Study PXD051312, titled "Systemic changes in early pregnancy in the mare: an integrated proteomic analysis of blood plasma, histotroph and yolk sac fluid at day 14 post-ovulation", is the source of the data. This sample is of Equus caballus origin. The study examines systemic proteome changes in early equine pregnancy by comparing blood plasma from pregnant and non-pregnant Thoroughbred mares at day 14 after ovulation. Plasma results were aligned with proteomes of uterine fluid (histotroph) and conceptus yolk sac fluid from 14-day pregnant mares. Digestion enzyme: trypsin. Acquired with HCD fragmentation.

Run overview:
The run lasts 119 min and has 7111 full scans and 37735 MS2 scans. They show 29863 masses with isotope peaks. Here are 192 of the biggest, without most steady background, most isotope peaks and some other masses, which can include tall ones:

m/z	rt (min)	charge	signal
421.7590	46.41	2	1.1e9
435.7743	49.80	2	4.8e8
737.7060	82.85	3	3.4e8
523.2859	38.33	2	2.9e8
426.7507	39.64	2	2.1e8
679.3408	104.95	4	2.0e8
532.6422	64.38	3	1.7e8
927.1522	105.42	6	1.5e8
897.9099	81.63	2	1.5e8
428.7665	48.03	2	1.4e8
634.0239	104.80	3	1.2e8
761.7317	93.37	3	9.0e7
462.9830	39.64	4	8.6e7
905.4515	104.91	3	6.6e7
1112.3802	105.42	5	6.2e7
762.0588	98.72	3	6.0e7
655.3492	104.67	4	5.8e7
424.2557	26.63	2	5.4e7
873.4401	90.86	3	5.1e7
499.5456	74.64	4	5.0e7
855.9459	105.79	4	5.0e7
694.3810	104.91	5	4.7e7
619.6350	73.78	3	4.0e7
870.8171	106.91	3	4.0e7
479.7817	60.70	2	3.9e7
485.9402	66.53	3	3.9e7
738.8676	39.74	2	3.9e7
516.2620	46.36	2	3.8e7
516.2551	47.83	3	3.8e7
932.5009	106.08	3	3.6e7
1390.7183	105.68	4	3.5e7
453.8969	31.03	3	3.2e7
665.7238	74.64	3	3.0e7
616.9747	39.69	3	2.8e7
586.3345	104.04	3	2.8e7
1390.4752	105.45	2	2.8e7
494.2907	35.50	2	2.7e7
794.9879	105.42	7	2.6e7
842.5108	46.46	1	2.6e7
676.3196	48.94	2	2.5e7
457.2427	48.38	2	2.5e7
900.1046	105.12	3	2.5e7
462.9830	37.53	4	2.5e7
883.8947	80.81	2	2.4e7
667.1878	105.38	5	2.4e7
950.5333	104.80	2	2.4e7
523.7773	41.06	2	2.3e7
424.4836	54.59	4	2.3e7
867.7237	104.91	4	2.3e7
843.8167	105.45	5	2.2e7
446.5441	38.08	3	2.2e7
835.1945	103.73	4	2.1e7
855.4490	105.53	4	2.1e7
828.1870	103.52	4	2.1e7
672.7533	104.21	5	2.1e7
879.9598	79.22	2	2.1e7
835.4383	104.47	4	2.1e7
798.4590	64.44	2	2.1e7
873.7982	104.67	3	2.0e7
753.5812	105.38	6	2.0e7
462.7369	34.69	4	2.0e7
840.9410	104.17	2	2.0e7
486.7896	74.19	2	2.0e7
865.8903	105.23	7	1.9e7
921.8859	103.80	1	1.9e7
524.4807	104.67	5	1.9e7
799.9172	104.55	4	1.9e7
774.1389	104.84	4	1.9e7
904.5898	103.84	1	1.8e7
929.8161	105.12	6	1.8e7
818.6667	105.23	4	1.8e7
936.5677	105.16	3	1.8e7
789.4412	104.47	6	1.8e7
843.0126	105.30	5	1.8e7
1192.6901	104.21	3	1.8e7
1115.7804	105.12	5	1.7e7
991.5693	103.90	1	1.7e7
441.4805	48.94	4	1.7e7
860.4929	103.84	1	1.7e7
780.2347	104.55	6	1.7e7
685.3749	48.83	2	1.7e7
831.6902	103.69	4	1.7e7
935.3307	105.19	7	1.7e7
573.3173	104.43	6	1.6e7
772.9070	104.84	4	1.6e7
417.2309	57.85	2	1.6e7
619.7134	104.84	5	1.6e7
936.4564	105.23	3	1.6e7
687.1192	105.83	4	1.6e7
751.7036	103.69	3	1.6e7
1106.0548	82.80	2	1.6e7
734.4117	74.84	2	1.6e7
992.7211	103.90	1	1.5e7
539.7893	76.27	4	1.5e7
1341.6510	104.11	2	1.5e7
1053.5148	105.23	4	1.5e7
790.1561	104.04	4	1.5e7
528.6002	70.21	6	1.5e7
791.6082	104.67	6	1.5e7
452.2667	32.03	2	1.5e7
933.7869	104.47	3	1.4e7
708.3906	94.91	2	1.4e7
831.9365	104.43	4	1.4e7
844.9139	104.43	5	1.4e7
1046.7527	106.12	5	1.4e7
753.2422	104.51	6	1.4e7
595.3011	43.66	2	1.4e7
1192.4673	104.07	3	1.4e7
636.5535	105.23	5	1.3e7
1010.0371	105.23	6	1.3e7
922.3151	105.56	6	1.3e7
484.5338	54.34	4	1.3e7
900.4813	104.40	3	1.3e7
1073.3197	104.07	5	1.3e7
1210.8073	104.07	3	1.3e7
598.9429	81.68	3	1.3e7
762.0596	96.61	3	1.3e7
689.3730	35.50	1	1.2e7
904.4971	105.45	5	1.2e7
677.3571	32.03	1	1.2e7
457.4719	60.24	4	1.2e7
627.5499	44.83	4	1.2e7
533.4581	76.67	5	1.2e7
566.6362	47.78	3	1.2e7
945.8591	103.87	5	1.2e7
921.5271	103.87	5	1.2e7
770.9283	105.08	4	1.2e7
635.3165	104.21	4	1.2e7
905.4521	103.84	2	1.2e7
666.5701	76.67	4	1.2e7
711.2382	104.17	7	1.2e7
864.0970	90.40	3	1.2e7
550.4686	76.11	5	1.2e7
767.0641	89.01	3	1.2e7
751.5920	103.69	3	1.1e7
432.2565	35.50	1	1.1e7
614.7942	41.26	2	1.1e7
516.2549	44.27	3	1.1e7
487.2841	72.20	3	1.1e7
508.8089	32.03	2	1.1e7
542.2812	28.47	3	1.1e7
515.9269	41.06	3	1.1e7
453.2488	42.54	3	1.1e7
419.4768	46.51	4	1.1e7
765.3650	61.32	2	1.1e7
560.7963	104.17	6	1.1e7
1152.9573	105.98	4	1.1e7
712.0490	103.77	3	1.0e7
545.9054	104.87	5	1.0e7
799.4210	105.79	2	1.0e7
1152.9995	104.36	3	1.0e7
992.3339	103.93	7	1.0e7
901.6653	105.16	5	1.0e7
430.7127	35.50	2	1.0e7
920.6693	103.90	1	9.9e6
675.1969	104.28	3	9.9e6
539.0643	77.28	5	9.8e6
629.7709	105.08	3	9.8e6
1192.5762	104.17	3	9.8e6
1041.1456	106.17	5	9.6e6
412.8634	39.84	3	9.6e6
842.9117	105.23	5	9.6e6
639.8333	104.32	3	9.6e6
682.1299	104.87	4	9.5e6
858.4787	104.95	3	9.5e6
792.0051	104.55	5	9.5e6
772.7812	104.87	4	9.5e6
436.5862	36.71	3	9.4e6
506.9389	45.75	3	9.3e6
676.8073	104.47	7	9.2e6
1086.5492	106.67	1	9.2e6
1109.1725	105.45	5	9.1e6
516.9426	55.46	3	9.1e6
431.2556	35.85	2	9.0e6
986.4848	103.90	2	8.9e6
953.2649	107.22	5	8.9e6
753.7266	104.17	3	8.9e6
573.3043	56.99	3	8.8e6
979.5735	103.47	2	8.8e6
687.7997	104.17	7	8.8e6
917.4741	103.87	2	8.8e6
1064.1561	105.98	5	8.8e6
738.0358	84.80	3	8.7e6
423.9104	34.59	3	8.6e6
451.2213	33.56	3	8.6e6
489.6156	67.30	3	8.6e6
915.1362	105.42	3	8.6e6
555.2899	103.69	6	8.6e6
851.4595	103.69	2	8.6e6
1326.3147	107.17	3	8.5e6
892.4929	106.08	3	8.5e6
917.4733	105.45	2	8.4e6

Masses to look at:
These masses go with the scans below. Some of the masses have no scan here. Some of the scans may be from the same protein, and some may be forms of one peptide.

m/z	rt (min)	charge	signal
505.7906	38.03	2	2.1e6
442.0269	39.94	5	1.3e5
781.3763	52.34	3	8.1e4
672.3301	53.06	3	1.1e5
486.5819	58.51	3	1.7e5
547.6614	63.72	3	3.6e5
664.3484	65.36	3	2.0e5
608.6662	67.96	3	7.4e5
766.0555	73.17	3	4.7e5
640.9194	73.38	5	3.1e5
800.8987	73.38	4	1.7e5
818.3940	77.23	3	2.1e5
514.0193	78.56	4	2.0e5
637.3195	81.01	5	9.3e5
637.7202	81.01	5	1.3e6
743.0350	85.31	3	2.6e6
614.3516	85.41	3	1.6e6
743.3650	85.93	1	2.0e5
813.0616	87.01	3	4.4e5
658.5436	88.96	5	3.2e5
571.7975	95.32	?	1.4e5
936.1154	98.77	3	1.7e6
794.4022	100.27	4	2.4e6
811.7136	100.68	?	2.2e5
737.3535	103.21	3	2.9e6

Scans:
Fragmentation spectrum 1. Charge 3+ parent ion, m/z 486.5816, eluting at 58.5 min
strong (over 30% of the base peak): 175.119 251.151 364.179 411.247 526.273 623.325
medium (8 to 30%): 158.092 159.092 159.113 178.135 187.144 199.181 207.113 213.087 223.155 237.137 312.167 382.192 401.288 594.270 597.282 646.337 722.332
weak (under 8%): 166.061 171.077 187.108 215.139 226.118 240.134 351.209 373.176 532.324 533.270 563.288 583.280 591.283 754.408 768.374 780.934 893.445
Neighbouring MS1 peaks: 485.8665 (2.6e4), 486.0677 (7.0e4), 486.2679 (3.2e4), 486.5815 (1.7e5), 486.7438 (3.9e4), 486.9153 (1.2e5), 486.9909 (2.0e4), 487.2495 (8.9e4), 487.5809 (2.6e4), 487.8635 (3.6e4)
Suggested sequence: HLMPDAGLPDVHR
Confidence in the match: very high
Competing matches: -
Source protein: Sphingomyelin phosphodiesterase (SMPD1, F6PH25)
Annotation: 158.092 (y1-17) | 175.119 (y1) | 213.087 (int PD) | 223.155 (a2) | 237.137 (int VH) | 251.151 (b2) | 312.167 (y5^2) | 364.179 (b3-18) | 382.192 (b3) | 411.247 (y3) | 526.273 (y4) | 594.270 (b5) | 623.325 (y5) | 722.332 (b7)

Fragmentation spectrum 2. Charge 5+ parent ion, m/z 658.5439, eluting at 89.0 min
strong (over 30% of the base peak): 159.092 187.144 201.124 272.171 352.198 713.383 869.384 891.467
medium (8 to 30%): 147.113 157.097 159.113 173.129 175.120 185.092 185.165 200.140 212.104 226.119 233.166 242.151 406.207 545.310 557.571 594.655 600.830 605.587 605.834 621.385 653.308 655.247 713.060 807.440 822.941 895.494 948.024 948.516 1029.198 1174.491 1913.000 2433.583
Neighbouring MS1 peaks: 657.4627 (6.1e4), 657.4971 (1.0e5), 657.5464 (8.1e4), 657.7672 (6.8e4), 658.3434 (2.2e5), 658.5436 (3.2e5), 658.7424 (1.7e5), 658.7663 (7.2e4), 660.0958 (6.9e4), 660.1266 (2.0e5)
Suggested sequence: TLHWDTDPSVLQLHSDSDLGRGPIKLGMAK picked at isotope +1
Confidence in the match: high
Competing matches: -
Source protein: Cytoplasmic dynein 1 intermediate chain 2 (DYNC1I2, F6WDD0)
Annotation: 147.113 (y1) | 157.097 (int PS-28) | 159.092 (Imm-W) | 185.092 (int PS) | 187.144 (a2) | 200.140 (y2-18) | 201.124 (y2-17) | 242.151 (int LQ) | 352.198 (b3) | 406.207 (y4) | 594.655 (y17^3) | 653.308 (b5) | 822.941 (y16^2) | 869.384 (b7) | 891.467 (y17^2) | 948.024 (y18^2)

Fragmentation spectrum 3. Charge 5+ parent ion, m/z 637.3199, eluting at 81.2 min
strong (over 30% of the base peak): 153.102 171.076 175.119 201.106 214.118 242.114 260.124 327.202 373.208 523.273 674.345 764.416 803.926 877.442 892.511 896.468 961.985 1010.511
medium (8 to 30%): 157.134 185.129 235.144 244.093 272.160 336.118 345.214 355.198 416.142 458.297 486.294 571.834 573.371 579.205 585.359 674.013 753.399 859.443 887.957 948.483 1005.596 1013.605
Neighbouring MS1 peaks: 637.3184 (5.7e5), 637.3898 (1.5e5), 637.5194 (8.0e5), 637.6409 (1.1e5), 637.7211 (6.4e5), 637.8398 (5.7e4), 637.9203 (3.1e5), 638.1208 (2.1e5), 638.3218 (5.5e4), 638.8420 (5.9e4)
Suggested sequence: TSALIVYGDQDPMGQTSFEHLKQLPNHR
Confidence in the match: very high
Competing matches: -
Source protein: Putative protein-lysine deacylase ABHD14B (ABHD14B, F7BK45)
Annotation: 157.134 (int AL-28) | 171.076 (b2-18) | 175.119 (y1) | 185.129 (int AL) | 242.114 (b3-18) | 244.093 (int DQ) | 260.124 (b3) | 272.160 (int SAL) | 336.118 (int YGD) | 345.214 (a4) | 355.198 (b4-18) | 373.208 (b4) | 416.142 (int GDQD) | 458.297 (a5) | 486.294 (b5) | 523.273 (y4) | 571.834 (y9^2) | 585.359 (b6) | 674.013 (y17^3) | 674.345 (y17^3 iso1) | 753.399 (y12^2) | 764.416 (y6) | 803.926 (y13^2) | 859.443 (y14-17^2) | 887.957 (y15-17^2) | 892.511 (y7) | 896.468 (y15^2) | 961.985 (y16^2) | 1005.596 (y8) | 1010.511 (y17^2)

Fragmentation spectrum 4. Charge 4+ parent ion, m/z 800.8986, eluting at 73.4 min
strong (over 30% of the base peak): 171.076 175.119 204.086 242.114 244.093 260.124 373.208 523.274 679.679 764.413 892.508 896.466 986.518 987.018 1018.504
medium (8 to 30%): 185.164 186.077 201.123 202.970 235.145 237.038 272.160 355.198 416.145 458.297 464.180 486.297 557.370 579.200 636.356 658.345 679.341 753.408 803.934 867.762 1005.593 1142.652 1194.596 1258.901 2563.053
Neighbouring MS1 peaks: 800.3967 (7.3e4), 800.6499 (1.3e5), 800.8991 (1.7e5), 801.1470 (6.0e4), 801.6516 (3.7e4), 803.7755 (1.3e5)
Suggested sequence: TSALIVYGDQDPM[Oxidation]GQTSFEHLKQLPNHR picked at isotope +2
Confidence in the match: very high
Competing matches: -
Source protein: Putative protein-lysine deacylase ABHD14B (ABHD14B, F7BK45)
Annotation: 171.076 (b2-18) | 175.119 (y1) | 242.114 (b3-18) | 244.093 (int DQ) | 260.124 (b3) | 272.160 (int SAL) | 355.198 (b4-18) | 373.208 (b4) | 458.297 (a5) | 464.180 (int YGDQ) | 486.297 (b5) | 523.274 (y4) | 636.356 (y5) | 679.341 (y17^3) | 679.679 (y17^3 iso1) | 753.408 (y12^2) | 764.413 (y6) | 803.934 (y13^2) | 892.508 (y7) | 896.466 (y15^2) | 1005.593 (y8) | 1018.504 (y17^2) | 1142.652 (y9)

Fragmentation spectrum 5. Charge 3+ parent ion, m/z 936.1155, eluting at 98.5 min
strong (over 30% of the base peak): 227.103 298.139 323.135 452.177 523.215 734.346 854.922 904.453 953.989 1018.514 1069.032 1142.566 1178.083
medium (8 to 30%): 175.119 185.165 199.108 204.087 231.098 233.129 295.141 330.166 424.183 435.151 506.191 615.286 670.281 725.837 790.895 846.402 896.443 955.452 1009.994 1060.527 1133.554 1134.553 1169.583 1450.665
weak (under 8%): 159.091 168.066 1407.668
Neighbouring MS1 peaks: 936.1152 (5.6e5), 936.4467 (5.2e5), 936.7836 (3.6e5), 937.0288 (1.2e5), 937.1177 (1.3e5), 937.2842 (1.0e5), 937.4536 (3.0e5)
Suggested sequence: [Gln->pyro-Glu]-QNPEAFTEVVQLPNHFSNRYYNR
Confidence in the match: very high
Competing matches: -
Source protein: Stanniocalcin-1 (STC1, A0A9L0SBT2)
Annotation: 175.119 (y1) | 199.108 (int PE-28) | 227.103 (int PE) | 231.098 (int TE) | 295.141 (a3) | 298.139 (int PEA) | 323.135 (b3) | 330.166 (int TEV) | 424.183 (a4) | 435.151 (b4-17) | 452.177 (b4) | 506.191 (b5-17) | 523.215 (b5) | 615.286 (y4) | 670.281 (b6) | 725.837 (y11-17^2) | 734.346 (y11^2) | 790.895 (y12^2) | 846.402 (y13-17^2) | 854.922 (y13^2) | 904.453 (y14^2) | 953.989 (y15^2) | 1009.994 (y16-17^2) | 1018.514 (y16^2) | 1060.527 (y17-17^2) | 1069.032 (y17^2) | 1133.554 (y18-18^2) | 1142.566 (y18^2) | 1169.583 (y19-17^2) | 1450.665 (y11-17)

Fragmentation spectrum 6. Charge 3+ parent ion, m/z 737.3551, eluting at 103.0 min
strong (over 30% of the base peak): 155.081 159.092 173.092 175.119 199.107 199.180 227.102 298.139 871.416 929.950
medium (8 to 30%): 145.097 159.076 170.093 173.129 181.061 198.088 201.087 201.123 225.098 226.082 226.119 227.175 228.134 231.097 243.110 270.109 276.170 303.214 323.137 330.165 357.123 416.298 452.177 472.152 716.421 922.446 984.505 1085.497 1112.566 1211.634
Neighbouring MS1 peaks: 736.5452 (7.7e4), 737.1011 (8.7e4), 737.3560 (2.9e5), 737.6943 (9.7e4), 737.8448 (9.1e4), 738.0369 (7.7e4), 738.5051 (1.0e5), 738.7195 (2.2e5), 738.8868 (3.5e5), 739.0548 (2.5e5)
Against scan 5, this peptide measures about 596.28 Da lighter. Shared peaks include scan 5's b3, b4 and y1.
Suggested sequence: [Gln->pyro-Glu]-QNPEAFTEVVQLPNHFSNR
Confidence in the match: high
Competing matches: -
Source protein: Stanniocalcin-1 (STC1, A0A9L0SBT2)
Annotation: 175.119 (y1) | 198.088 (a2) | 226.082 (b2) | 298.139 (int PEA) | 323.137 (b3) | 330.165 (int TEV) | 452.177 (b4) | 871.416 (y7) | 984.505 (y8) | 1112.566 (y9) | 1211.634 (y10)

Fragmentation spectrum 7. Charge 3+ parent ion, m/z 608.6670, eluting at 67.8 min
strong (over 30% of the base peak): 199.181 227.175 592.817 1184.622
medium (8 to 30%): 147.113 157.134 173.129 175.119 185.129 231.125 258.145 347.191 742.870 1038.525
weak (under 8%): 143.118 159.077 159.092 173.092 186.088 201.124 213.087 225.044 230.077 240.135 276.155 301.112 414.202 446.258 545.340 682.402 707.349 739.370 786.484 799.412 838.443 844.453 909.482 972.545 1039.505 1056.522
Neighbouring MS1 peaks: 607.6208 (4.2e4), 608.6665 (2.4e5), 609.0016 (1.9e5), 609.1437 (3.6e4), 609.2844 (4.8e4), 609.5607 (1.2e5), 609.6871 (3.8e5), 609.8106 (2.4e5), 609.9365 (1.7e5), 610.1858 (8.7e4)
Suggested sequence: IILANDPDADRLAVAEK
Confidence in the match: very high
Competing matches: -
Source protein: Phosphoglucomutase 2 (PGM2, A0A3Q2GWI8)
Annotation: 147.113 (y1) | 157.134 (int LA-28) | 185.129 (int LA) | 186.088 (int AN) | 199.181 (a2) | 213.087 (int DP) | 227.175 (b2) | 230.077 (int ND) | 258.145 (y2-18) | 276.155 (y2) | 301.112 (int AND) | 347.191 (y3) | 446.258 (y4) | 592.817 (y11^2) | 707.349 (y13^2) | 742.870 (y14^2) | 786.484 (y7) | 799.412 (y15^2) | 972.545 (y9) | 1184.622 (y11)

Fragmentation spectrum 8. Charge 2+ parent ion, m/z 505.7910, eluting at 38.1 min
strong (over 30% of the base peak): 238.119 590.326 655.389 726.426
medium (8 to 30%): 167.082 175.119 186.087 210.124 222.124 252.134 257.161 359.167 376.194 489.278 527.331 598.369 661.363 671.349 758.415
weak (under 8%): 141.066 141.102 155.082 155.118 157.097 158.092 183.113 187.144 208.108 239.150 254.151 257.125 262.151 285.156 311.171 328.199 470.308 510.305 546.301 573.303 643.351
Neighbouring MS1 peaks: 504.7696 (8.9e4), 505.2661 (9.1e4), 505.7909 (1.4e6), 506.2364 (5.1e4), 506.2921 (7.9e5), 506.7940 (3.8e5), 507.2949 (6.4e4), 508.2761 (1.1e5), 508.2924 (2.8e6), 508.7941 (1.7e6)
Suggested sequence: GAGVAGAGPVVR
Confidence in the match: very high
Competing matches: -
Source protein: Insulin-like growth factor-binding protein 3 (IGFBP3, A0A9L0RH73)
Annotation: 158.092 (a3) | 175.119 (y1) | 186.087 (b3) | 254.151 (int GPV) | 257.125 (int AGAG) | 257.161 (y2-17) | 285.156 (b4) | 328.199 (y7^2) | 470.308 (y4) | 510.305 (y5-17) | 527.331 (y5) | 598.369 (y6) | 655.389 (y7) | 726.426 (y8)

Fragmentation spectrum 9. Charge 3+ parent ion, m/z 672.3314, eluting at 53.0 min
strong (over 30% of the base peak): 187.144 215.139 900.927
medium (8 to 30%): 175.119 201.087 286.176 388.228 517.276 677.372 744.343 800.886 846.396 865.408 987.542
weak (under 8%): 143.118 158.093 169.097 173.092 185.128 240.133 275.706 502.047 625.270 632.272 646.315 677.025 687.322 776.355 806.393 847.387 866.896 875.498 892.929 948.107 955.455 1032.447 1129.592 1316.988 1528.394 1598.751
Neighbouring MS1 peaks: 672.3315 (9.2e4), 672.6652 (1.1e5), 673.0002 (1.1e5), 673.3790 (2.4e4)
Suggested sequence: TLAEINANRADAEEEAAAR
Confidence in the match: very high
Competing matches: -
Source protein: Cytoplasmic dynein 1 intermediate chain 2 (DYNC1I2, F6WDD0)
Annotation: 158.093 (y1-17) | 173.092 (int AE-28) | 175.119 (y1) | 185.128 (int LA) | 187.144 (a2) | 201.087 (int AE) | 215.139 (b2) | 286.176 (b3) | 388.228 (y4) | 517.276 (y5) | 646.315 (y6) | 687.322 (y13^2) | 744.343 (y14^2) | 800.886 (y15^2) | 846.396 (y8) | 865.408 (y16^2) | 900.927 (y17^2) | 1032.447 (y10)

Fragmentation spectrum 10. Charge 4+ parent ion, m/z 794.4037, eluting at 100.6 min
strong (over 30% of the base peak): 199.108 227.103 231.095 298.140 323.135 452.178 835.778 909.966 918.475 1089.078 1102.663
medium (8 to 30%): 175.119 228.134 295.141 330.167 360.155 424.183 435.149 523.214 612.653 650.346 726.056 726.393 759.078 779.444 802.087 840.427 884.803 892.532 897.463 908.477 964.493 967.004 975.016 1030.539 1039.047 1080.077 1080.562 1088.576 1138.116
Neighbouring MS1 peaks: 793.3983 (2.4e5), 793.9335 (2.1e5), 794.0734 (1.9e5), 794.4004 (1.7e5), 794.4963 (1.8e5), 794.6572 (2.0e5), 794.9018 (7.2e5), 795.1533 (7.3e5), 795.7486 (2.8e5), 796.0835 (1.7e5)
Compared with scan 5, this peptide measures about 368.26 Da heavier. Shared peaks include scan 5's b3, b4, b5 and y1. Shifted by that mass, divided by the ion's charge: scan 5's y11^2 to 918.475 (y14^2 here), y12^2 to 975.016 (y15^2 here), y13^2 to 1039.047 (y16^2 here), y14^2 to 1088.576 (y17^2 here), y15^2 to 1138.116 (y18^2 here).
Suggested sequence: [Gln->pyro-Glu]-QNPEAFTEVVQLPNHFSNRYYNRLVR
Confidence in the match: high
Competing matches: -
Source protein: Stanniocalcin-1 (STC1, A0A9L0SBT2)
Annotation: 175.119 (y1) | 199.108 (int PE-28) | 227.103 (int PE) | 228.134 (int VQ) | 231.095 (int TE) | 295.141 (a3) | 298.140 (int PEA) | 323.135 (b3) | 330.167 (int TEV) | 424.183 (a4) | 435.149 (b4-17) | 452.178 (b4) | 523.214 (b5) | 612.653 (y14^3) | 650.346 (y15^3) | 726.056 (y17^3) | 726.393 (y17^3 iso1) | 759.078 (y18^3) | 802.087 (y19^3) | 835.778 (y20^3) | 884.803 (y21^3) | 908.477 (y22^3) | 909.966 (y14-17^2) | 918.475 (y14^2) | 975.016 (y15^2) | 1030.539 (y16-17^2) | 1039.047 (y16^2) | 1088.576 (y17^2) | 1089.078 (y17^2 iso1) | 1138.116 (y18^2)

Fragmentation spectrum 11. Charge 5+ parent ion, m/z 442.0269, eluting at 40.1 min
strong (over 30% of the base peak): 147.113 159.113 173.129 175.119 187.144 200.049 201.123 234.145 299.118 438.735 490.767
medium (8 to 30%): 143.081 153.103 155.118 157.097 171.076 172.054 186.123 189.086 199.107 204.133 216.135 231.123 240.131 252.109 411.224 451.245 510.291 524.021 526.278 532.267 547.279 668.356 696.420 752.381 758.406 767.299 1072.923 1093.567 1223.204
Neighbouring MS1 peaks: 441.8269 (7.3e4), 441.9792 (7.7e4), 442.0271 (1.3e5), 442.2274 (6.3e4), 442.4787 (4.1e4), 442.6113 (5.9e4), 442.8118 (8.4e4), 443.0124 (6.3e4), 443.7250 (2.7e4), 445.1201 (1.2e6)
Suggested sequence: no reliable match

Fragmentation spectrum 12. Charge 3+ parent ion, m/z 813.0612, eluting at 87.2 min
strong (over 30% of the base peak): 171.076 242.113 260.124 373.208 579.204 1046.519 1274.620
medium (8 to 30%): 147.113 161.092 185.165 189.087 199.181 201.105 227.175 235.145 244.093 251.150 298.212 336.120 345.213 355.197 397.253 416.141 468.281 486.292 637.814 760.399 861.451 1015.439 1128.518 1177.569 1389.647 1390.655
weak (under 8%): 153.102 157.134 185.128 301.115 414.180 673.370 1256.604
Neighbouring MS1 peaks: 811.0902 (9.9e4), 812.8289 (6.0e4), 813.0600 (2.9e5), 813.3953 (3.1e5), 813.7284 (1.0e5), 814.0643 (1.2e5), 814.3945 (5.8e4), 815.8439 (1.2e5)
Compared with scan 3, this peptide measures about 745.40 Da lighter. The peaks in common include scan 3's b3, b4 and b5. Moved by the same mass, divided by the ion's charge: scan 3's y7 to 147.113 (y1 here), y17^2 to 637.814 (y11^2 here).
Suggested sequence: TSALIVYGDQDPMGQTSFEHLK
Confidence in the match: very high
Competing matches: -
Source protein: Putative protein-lysine deacylase ABHD14B (ABHD14B, F7BK45)
Annotation: 147.113 (y1) | 157.134 (int AL-28) | 161.092 (a2) | 171.076 (b2-18) | 185.128 (int AL) | 189.087 (b2) | 199.181 (int LI-28) | 227.175 (int LI) | 242.113 (b3-18) | 244.093 (int DQ) | 251.150 (int HL) | 260.124 (b3) | 298.212 (int ALI) | 301.115 (int GDQ) | 336.120 (int YGD) | 345.213 (a4) | 355.197 (b4-18) | 373.208 (b4) | 397.253 (y3) | 414.180 (int FEH) | 416.141 (int GDQD) | 468.281 (b5-18) | 486.292 (b5) | 637.814 (y11^2) | 673.370 (y5) | 760.399 (y6) | 861.451 (y7) | 1046.519 (y9) | 1177.569 (y10) | 1256.604 (y11-18) | 1274.620 (y11) | 1389.647 (y12) | 1390.655 (y12 iso1)

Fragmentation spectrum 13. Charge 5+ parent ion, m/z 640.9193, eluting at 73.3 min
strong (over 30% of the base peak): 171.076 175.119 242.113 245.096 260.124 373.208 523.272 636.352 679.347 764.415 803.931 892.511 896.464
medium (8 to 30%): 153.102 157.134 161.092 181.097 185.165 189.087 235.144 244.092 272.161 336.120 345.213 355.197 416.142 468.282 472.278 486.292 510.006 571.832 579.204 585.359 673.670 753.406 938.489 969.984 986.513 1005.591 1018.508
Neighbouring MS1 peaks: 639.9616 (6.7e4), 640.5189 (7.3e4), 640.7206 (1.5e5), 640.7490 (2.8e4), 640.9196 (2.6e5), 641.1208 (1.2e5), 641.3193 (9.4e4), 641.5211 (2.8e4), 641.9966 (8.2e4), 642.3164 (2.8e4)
Suggested sequence: TSALIVYGDQDPM[Oxidation]GQTSFEHLKQLPNHR picked at isotope +2
Confidence in the match: very high
Competing matches: -
Source protein: Putative protein-lysine deacylase ABHD14B (ABHD14B, F7BK45)
Annotation: 161.092 (a2) | 171.076 (b2-18) | 175.119 (y1) | 189.087 (b2) | 242.113 (b3-18) | 244.092 (int DQ) | 245.096 (int PM[Oxidation]) | 260.124 (b3) | 272.161 (int SAL) | 336.120 (int YGD) | 345.213 (a4) | 355.197 (b4-18) | 373.208 (b4) | 416.142 (int GDQD) | 468.282 (b5-18) | 486.292 (b5) | 523.272 (y4) | 571.832 (y9^2) | 585.359 (b6) | 636.352 (y5) | 679.347 (y17^3) | 753.406 (y12^2) | 764.415 (y6) | 803.931 (y13^2) | 892.511 (y7) | 896.464 (y15^2) | 969.984 (y16^2) | 986.513 (y17-64^2) | 1005.591 (y8) | 1018.508 (y17^2)

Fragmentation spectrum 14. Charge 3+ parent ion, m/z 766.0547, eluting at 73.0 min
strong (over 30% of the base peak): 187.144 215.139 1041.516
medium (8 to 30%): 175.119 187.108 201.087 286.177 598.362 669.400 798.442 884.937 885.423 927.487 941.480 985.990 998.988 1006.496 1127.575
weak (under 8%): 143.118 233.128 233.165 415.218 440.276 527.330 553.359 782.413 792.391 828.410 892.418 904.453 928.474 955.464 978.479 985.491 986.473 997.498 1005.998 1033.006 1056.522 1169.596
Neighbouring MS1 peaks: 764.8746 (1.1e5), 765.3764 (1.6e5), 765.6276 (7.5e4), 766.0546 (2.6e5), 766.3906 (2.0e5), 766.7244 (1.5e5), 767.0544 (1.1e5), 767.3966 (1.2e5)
Relative to scan 9, the neutral mass is about 281.17 Da heavier. Recurring here: that scan's b2 and b3. Moved by the same mass, divided by the ion's charge: scan 9's y4 to 669.400 (y7 here), y5 to 798.442 (y8 here), y6 to 927.487 (y9 here), y8 to 1127.575 (y11 here), y14^2 to 884.937 (y17^2 here).
Suggested sequence: TLAEINANRADAEEEAAARIPA
Confidence in the match: very high
Competing matches: -
Source protein: Cytoplasmic dynein 1 intermediate chain 2 (DYNC1I2, F6WDD0)
Annotation: 187.108 (y2) | 187.144 (a2) | 201.087 (int AE) | 215.139 (b2) | 286.177 (b3) | 415.218 (b4) | 527.330 (y5) | 598.362 (y6) | 669.400 (y7) | 792.391 (y15^2) | 798.442 (y8) | 884.937 (y17^2) | 885.423 (b17^2) | 927.487 (y9) | 941.480 (y18^2) | 997.498 (y19-17^2) | 998.988 (b19^2) | 1005.998 (y19^2) | 1006.496 (y19^2 iso1) | 1033.006 (y20-17^2) | 1041.516 (y20^2) | 1056.522 (y10) | 1127.575 (y11) | 1169.596 (b11)

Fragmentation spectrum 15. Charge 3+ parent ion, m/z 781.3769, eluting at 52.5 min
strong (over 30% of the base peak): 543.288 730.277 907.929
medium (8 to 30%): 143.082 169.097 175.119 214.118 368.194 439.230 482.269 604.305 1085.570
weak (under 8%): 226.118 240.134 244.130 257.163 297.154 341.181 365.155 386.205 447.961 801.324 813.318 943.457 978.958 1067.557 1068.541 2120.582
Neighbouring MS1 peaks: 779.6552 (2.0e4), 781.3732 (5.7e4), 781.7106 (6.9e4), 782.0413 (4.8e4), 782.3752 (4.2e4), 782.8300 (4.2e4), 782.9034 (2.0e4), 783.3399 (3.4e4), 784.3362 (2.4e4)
Suggested sequence: AAAATAAPGGSGAGMDPRLDQETAR
Confidence in the match: high
Competing matches: -
Source protein: Phosphoglucomutase 2 (PGM2, A0A3Q2GWI8)
Annotation: 143.082 (b2) | 169.097 (int AP) | 175.119 (y1) | 214.118 (b3) | 226.118 (int APG) | 240.134 (int AAP) | 244.130 (int AAT) | 297.154 (int AAPG) | 341.181 (int TAAP) | 368.194 (b5-18) | 386.205 (b5) | 439.230 (b6-18) | 482.269 (int DPRL) | 543.288 (y9^2) | 604.305 (y5) | 907.929 (y18^2) | 943.457 (y19^2) | 978.958 (y20^2) | 1067.557 (y9-18) | 1068.541 (y9-17) | 1085.570 (y9)

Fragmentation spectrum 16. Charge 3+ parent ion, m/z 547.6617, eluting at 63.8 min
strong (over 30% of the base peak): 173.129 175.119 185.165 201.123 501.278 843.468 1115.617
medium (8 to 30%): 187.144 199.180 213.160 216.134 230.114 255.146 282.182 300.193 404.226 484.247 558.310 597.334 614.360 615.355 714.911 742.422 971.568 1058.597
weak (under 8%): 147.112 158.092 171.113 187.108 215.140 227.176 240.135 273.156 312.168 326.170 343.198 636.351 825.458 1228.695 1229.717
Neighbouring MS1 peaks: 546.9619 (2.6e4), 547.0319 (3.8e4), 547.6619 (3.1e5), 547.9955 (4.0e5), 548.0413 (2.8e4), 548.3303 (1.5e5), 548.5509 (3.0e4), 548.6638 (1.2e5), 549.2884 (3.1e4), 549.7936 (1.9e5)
Suggested sequence: LVSLIGSKTQIPTQR
Confidence in the match: very high
Competing matches: -
Source protein: Proteasome subunit alpha type (PSMA1, F6WZW6)
Annotation: 158.092 (y1-17) | 171.113 (int IG) | 173.129 (int SL-28) | 175.119 (y1) | 185.165 (a2) | 187.108 (int VS) | 199.180 (int LI-28) | 201.123 (int SL) | 213.160 (b2) | 216.134 (int SK) | 227.176 (int LI) | 230.114 (int TQ) | 255.146 (int GSK-18) | 273.156 (int GSK) | 282.182 (b3-18) | 300.193 (b3) | 343.198 (int TQI) | 404.226 (y3) | 484.247 (y4-17) | 501.278 (y4) | 558.310 (y10^2) | 597.334 (y5-17) | 614.360 (y5) | 714.911 (y13^2) | 742.422 (y6) | 825.458 (y7-18) | 843.468 (y7) | 971.568 (y8) | 1058.597 (y9) | 1115.617 (y10) | 1228.695 (y11)

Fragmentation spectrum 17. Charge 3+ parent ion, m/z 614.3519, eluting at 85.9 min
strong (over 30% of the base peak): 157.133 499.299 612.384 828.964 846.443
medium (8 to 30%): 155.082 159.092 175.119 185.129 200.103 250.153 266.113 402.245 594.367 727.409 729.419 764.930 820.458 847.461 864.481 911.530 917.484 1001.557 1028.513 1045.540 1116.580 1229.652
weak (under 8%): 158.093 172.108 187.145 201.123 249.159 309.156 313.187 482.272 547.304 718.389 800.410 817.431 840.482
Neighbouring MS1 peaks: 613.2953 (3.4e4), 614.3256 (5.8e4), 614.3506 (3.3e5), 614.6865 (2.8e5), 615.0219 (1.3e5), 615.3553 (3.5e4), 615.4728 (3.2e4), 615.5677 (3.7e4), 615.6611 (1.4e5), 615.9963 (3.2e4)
Suggested sequence: LAQAGYRAVAIDLPGLGR
Confidence in the match: very high
Competing matches: -
Source protein: Putative protein-lysine deacylase ABHD14B (ABHD14B, F7BK45)
Annotation: 155.082 (int PG) | 157.133 (a2) | 158.093 (y1-17) | 172.108 (int AQ-28) | 175.119 (y1) | 185.129 (b2) | 200.103 (int AQ) | 250.153 (y5^2) | 313.187 (b3) | 402.245 (y4) | 482.272 (y5-17) | 499.299 (y5) | 612.384 (y6) | 727.409 (y7) | 729.419 (y14^2) | 764.930 (y15^2) | 820.458 (y16-17^2) | 828.964 (y16^2) | 864.481 (y17^2) | 911.530 (y9) | 1001.557 (b10) | 1229.652 (b12)

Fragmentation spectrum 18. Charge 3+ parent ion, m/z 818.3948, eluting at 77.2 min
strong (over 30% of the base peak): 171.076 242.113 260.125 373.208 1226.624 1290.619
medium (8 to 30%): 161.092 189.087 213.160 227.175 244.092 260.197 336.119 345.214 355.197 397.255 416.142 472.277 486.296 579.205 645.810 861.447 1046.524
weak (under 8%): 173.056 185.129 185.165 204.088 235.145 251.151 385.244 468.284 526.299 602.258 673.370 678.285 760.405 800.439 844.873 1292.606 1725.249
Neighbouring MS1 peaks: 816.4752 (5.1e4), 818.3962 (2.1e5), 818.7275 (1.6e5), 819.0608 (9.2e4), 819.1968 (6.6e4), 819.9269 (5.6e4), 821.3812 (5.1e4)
Relative to scan 12, the neutral mass is about 16.00 Da heavier. The peaks in common include scan 12's b3, b4, b5, y3, y5, y6, y7 and y9. Moved by the same mass, divided by the ion's charge: that scan's y11 to 1290.619, y11^2 to 645.810.
Suggested sequence: TSALIVYGDQDPM[Oxidation]GQTSFEHLK
Confidence in the match: very high
Competing matches: -
Source protein: Putative protein-lysine deacylase ABHD14B (ABHD14B, F7BK45)
Annotation: 161.092 (a2) | 171.076 (b2-18) | 173.056 (int GD) | 185.129 (int AL) | 185.165 (int IV-28) | 189.087 (b2) | 213.160 (int IV) | 227.175 (int LI) | 242.113 (b3-18) | 244.092 (int DQ) | 251.151 (int HL) | 260.125 (b3) | 260.197 (y2) | 336.119 (int YGD) | 345.214 (a4) | 355.197 (b4-18) | 373.208 (b4) | 385.244 (int SALI) | 397.255 (y3) | 416.142 (int GDQD) | 468.284 (b5-18) | 486.296 (b5) | 526.299 (y4) | 645.810 (y11^2) | 673.370 (y5) | 760.405 (y6) | 844.873 (y15-17^2) | 861.447 (y7) | 1046.524 (y9) | 1226.624 (y11-64) | 1290.619 (y11)

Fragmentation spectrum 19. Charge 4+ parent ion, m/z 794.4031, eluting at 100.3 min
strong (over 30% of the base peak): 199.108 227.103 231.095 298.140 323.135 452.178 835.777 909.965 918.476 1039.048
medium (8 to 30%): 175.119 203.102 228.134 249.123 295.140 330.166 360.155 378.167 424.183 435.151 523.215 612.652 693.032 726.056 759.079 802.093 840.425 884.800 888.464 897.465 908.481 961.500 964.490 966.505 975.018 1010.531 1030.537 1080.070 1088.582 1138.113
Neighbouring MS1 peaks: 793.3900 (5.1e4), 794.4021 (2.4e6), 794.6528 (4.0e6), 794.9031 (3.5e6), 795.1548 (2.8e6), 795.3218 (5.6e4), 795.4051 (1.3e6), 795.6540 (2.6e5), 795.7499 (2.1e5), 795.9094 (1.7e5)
The same precursor as scan 10 and at about the same time. Recurring here: that scan's y17^2, y17^3, y18^2, y18^3, y19^3, y20^3, y21^3 and y22^3.
Suggested sequence: [Gln->pyro-Glu]-QNPEAFTEVVQLPNHFSNRYYNRLVR
Confidence in the match: high
Competing matches: -
Source protein: Stanniocalcin-1 (STC1, A0A9L0SBT2)
Annotation: 175.119 (y1) | 199.108 (int PE-28) | 203.102 (int TE-28) | 227.103 (int PE) | 228.134 (int VQ) | 231.095 (int TE) | 249.123 (int FT) | 295.140 (a3) | 298.140 (int PEA) | 323.135 (b3) | 330.166 (int TEV) | 360.155 (int FTE-18) | 378.167 (int FTE) | 424.183 (a4) | 435.151 (b4-17) | 452.178 (b4) | 523.215 (b5) | 612.652 (y14^3) | 693.032 (y16^3) | 726.056 (y17^3) | 759.079 (y18^3) | 802.093 (y19^3) | 835.777 (y20^3) | 884.800 (y21^3) | 908.481 (y22^3) | 909.965 (y14-17^2) | 918.476 (y14^2) | 975.018 (y15^2) | 1030.537 (y16-17^2) | 1039.048 (y16^2) | 1080.070 (y17-17^2) | 1088.582 (y17^2) | 1138.113 (y18^2)

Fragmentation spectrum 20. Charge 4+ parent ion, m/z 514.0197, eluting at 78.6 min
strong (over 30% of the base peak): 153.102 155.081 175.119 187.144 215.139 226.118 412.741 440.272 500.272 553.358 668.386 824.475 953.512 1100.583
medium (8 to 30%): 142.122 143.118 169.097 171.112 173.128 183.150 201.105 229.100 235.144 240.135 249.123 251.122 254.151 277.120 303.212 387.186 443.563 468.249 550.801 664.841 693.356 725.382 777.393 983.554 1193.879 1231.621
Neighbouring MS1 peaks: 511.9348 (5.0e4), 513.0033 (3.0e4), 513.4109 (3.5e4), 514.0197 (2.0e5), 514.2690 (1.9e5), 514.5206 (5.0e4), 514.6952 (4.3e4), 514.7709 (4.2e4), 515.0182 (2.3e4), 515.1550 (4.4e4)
Suggested sequence: ITGLDPAGPMFEGVDIHKR
Confidence in the match: very high
Competing matches: -
Source protein: Endothelial lipase (LIPG, A0A3Q2KJA1)
Annotation: 143.118 (int GL-28) | 155.081 (int GP) | 169.097 (int PA) | 171.112 (int GL) | 175.119 (y1) | 187.144 (a2) | 201.105 (int PM-28) | 215.139 (b2) | 226.118 (int PAG) | 229.100 (int PM) | 249.123 (int FE-28) | 254.151 (b3-18) | 277.120 (int FE) | 303.212 (y2) | 387.186 (int TGLD) | 412.741 (y7^2) | 440.272 (y3) | 443.563 (y11^3) | 468.249 (y8-18^2) | 500.272 (b5) | 550.801 (y9^2) | 553.358 (y4) | 664.841 (y11^2) | 668.386 (y5) | 693.356 (y12^2) | 725.382 (b8) | 777.393 (y14^2) | 824.475 (y7) | 953.512 (y8) | 1100.583 (y9) | 1231.621 (y10)

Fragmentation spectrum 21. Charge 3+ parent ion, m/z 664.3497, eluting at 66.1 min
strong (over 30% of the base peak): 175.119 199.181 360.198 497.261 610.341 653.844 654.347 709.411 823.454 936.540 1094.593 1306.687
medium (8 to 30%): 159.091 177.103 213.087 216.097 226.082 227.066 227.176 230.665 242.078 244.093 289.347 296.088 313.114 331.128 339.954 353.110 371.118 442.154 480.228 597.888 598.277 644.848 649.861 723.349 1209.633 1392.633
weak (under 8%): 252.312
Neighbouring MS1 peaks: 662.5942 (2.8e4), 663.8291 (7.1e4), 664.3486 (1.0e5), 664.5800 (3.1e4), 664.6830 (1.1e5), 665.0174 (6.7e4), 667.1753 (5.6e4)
Suggested sequence: LLQDSGAPDGTLNVIHGQR
Confidence in the match: very high
Competing matches: -
Source protein: Methylmalonate-semialdehyde/malonate-semialdehyde dehydrogenase [acylating], mitochondrial (ALDH6A1, A0A3Q2KSA1)
Annotation: 175.119 (y1) | 199.181 (a2) | 213.087 (int PD) | 216.097 (int SGA) | 227.176 (b2) | 244.093 (int QD) | 313.114 (int QDS-18) | 331.128 (int QDS) | 360.198 (y3) | 480.228 (y4-17) | 497.261 (y4) | 610.341 (y5) | 644.848 (y12-18^2) | 653.844 (y12^2) | 654.347 (y12^2 iso1) | 709.411 (y6) | 823.454 (y7) | 936.540 (y8) | 1209.633 (y11) | 1306.687 (y12)

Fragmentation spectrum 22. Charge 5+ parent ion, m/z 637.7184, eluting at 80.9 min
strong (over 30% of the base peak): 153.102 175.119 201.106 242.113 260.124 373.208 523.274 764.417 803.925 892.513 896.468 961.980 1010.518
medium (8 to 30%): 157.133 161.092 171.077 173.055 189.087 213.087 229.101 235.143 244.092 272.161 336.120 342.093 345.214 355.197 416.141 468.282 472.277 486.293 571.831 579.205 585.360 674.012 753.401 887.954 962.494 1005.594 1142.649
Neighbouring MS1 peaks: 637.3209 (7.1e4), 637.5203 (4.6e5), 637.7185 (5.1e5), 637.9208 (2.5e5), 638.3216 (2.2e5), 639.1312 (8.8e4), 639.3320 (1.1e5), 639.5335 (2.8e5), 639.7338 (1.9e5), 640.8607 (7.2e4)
Suggested sequence: TSALIVYGDQDPMGQTSFEHLKQLPNHR picked at isotope +2
Confidence in the match: moderate
Competing matches: TSALIVYGDQ[Deamidated]DPMGQTSFEHLKQLPNHR picked at isotope +1 - very low
Source protein: Putative protein-lysine deacylase ABHD14B (ABHD14B, F7BK45)
Annotation, taking the likeliest candidate: 161.092 (a2) | 171.077 (b2-18) | 173.055 (int GD) | 175.119 (y1) | 189.087 (b2) | 201.106 (int PM-28) | 213.087 (int DP) | 229.101 (int PM) | 242.113 (b3-18) | 244.092 (int DQ) | 260.124 (b3) | 272.161 (int SAL) | 336.120 (int YGD) | 345.214 (a4) | 355.197 (b4-18) | 373.208 (b4) | 416.141 (int GDQD) | 468.282 (b5-18) | 486.293 (b5) | 523.274 (y4) | 571.831 (y9^2) | 585.360 (b6) | 674.012 (y17^3) | 753.401 (y12^2) | 764.417 (y6) | 803.925 (y13^2) | 887.954 (y15-17^2) | 892.513 (y7) | 896.468 (y15^2) | 961.980 (y16^2) | 1005.594 (y8) | 1010.518 (y17^2) | 1142.649 (y9)

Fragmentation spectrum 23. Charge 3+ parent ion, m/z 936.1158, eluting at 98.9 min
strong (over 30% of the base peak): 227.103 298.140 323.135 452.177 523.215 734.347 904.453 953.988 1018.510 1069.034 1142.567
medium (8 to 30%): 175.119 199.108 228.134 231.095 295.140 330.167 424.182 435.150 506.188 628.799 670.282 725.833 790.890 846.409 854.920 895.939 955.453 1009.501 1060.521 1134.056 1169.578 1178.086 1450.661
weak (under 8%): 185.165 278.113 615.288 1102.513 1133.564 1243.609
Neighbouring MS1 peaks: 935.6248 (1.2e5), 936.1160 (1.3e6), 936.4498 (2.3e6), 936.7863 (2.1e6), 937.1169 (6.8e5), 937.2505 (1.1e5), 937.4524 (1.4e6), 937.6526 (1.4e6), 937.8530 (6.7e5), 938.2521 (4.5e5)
The same precursor as scan 5 and at about the same time. The peaks in common include that scan's y11^2, y12^2, y13^2, y14^2, y15^2, y16^2, y17^2 and y18^2.
Suggested sequence: [Gln->pyro-Glu]-QNPEAFTEVVQLPNHFSNRYYNR
Confidence in the match: very high
Competing matches: -
Source protein: Stanniocalcin-1 (STC1, A0A9L0SBT2)
Annotation: 175.119 (y1) | 199.108 (int PE-28) | 227.103 (int PE) | 228.134 (int VQ) | 278.113 (int YN) | 295.140 (a3) | 298.140 (int PEA) | 323.135 (b3) | 330.167 (int TEV) | 424.182 (a4) | 435.150 (b4-17) | 452.177 (b4) | 506.188 (b5-17) | 523.215 (b5) | 615.288 (y4) | 628.799 (y9^2) | 670.282 (b6) | 725.833 (y11-17^2) | 734.347 (y11^2) | 790.890 (y12^2) | 846.409 (y13-17^2) | 854.920 (y13^2) | 895.939 (y14-17^2) | 904.453 (y14^2) | 953.988 (y15^2) | 1009.501 (y16-18^2) | 1018.510 (y16^2) | 1060.521 (y17-17^2) | 1069.034 (y17^2) | 1102.513 (y8-17) | 1133.564 (y18-18^2) | 1134.056 (y18-17^2) | 1142.567 (y18^2) | 1169.578 (y19-17^2) | 1178.086 (y19^2) | 1450.661 (y11-17)

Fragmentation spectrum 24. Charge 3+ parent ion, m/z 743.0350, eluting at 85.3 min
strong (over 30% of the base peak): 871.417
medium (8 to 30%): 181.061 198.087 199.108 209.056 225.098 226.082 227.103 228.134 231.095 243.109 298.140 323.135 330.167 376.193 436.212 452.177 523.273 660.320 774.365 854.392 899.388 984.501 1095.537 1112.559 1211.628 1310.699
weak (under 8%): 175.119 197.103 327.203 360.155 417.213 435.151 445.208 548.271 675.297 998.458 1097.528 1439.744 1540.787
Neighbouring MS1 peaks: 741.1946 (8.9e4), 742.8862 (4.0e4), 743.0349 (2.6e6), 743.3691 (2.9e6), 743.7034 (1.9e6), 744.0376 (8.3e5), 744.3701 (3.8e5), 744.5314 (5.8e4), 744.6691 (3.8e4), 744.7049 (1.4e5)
Relative to scan 6, the neutral mass is about 17.04 Da heavier. The peaks in common include that scan's y1, y7, y8, y9 and y10.
Suggested sequence: QNPEAFTEVVQLPNHFSNR
Confidence in the match: very high
Competing matches: -
Source protein: Stanniocalcin-1 (STC1, A0A9L0SBT2)
Annotation: 175.119 (y1) | 199.108 (int PE-28) | 225.098 (b2-18) | 226.082 (b2-17) | 227.103 (int PE) | 228.134 (int VQ) | 243.109 (b2) | 298.140 (int PEA) | 323.135 (b3-17) | 327.203 (int VVQ) | 330.167 (int TEV) | 376.193 (y3) | 436.212 (y7^2) | 445.208 (int PEAF) | 452.177 (b4-17) | 548.271 (y9-17^2) | 660.320 (y5) | 675.297 (int PEAFTE) | 774.365 (y6) | 854.392 (y7-17) | 871.417 (y7) | 899.388 (b8-18) | 984.501 (y8) | 998.458 (b9-18) | 1095.537 (y9-17) | 1097.528 (b10-18) | 1112.559 (y9) | 1211.628 (y10) | 1310.699 (y11) | 1439.744 (y12) | 1540.787 (y13)

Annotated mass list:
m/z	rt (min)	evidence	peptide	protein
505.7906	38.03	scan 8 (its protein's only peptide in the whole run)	GAGVAGAGPVVR	IGFBP3 (rests on one peptide)
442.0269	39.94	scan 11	unassigned	-
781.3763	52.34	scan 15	AAAATAAPGGSGAGMDPRLDQETAR	PGM2
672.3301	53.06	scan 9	TLAEINANRADAEEEAAAR	DYNC1I2
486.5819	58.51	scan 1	HLMPDAGLPDVHR	SMPD1
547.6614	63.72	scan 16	LVSLIGSKTQIPTQR	PSMA1
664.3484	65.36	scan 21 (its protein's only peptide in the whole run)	LLQDSGAPDGTLNVIHGQR	ALDH6A1 (rests on one peptide)
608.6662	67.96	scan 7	IILANDPDADRLAVAEK	PGM2
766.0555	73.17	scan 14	TLAEINANRADAEEEAAARIPA	DYNC1I2
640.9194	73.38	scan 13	TSALIVYGDQDPM[Oxidation]GQTSFEHLKQLPNHR picked at isotope +2	ABHD14B
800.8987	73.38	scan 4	TSALIVYGDQDPM[Oxidation]GQTSFEHLKQLPNHR picked at isotope +2	ABHD14B
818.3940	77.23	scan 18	TSALIVYGDQDPM[Oxidation]GQTSFEHLK	ABHD14B
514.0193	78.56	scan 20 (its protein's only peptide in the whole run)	ITGLDPAGPMFEGVDIHKR	LIPG (rests on one peptide)
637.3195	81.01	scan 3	TSALIVYGDQDPMGQTSFEHLKQLPNHR	ABHD14B
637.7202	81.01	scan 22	TSALIVYGDQDPMGQTSFEHLKQLPNHR picked at isotope +2 (uncertain)	ABHD14B
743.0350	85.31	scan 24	QNPEAFTEVVQLPNHFSNR	STC1
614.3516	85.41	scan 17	LAQAGYRAVAIDLPGLGR	ABHD14B
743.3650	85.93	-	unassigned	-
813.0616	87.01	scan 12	TSALIVYGDQDPMGQTSFEHLK	ABHD14B
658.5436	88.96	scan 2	TLHWDTDPSVLQLHSDSDLGRGPIKLGMAK picked at isotope +1	DYNC1I2
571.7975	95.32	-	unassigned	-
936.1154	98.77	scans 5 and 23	[Gln->pyro-Glu]-QNPEAFTEVVQLPNHFSNRYYNR	STC1
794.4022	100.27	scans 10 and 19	[Gln->pyro-Glu]-QNPEAFTEVVQLPNHFSNRYYNRLVR	STC1
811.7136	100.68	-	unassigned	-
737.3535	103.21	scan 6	[Gln->pyro-Glu]-QNPEAFTEVVQLPNHFSNR	STC1

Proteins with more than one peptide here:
- Scans 2, 9 and 14: 3 peptides of Cytoplasmic dynein 1 intermediate chain 2 (DYNC1I2, F6WDD0). These scans cover residues 125-154 and 629-650 of its 650 residues.
- Scans 3, 4, 12, 13, 17, 18 and 22: 3 peptides of Putative protein-lysine deacylase ABHD14B (ABHD14B, F7BK45). These scans cover residues 93-110 and 188-215 of its 245 residues.
- Scans 5, 6, 10, 19, 23 and 24: 3 peptides of Stanniocalcin-1 (STC1, A0A9L0SBT2). These scans cover residues 165-190 of its 272 residues.
- Scans 7 and 15: 2 peptides of Phosphoglucomutase 2 (PGM2, A0A3Q2GWI8). These scans cover residues 4-28 and 324-340 of its 619 residues.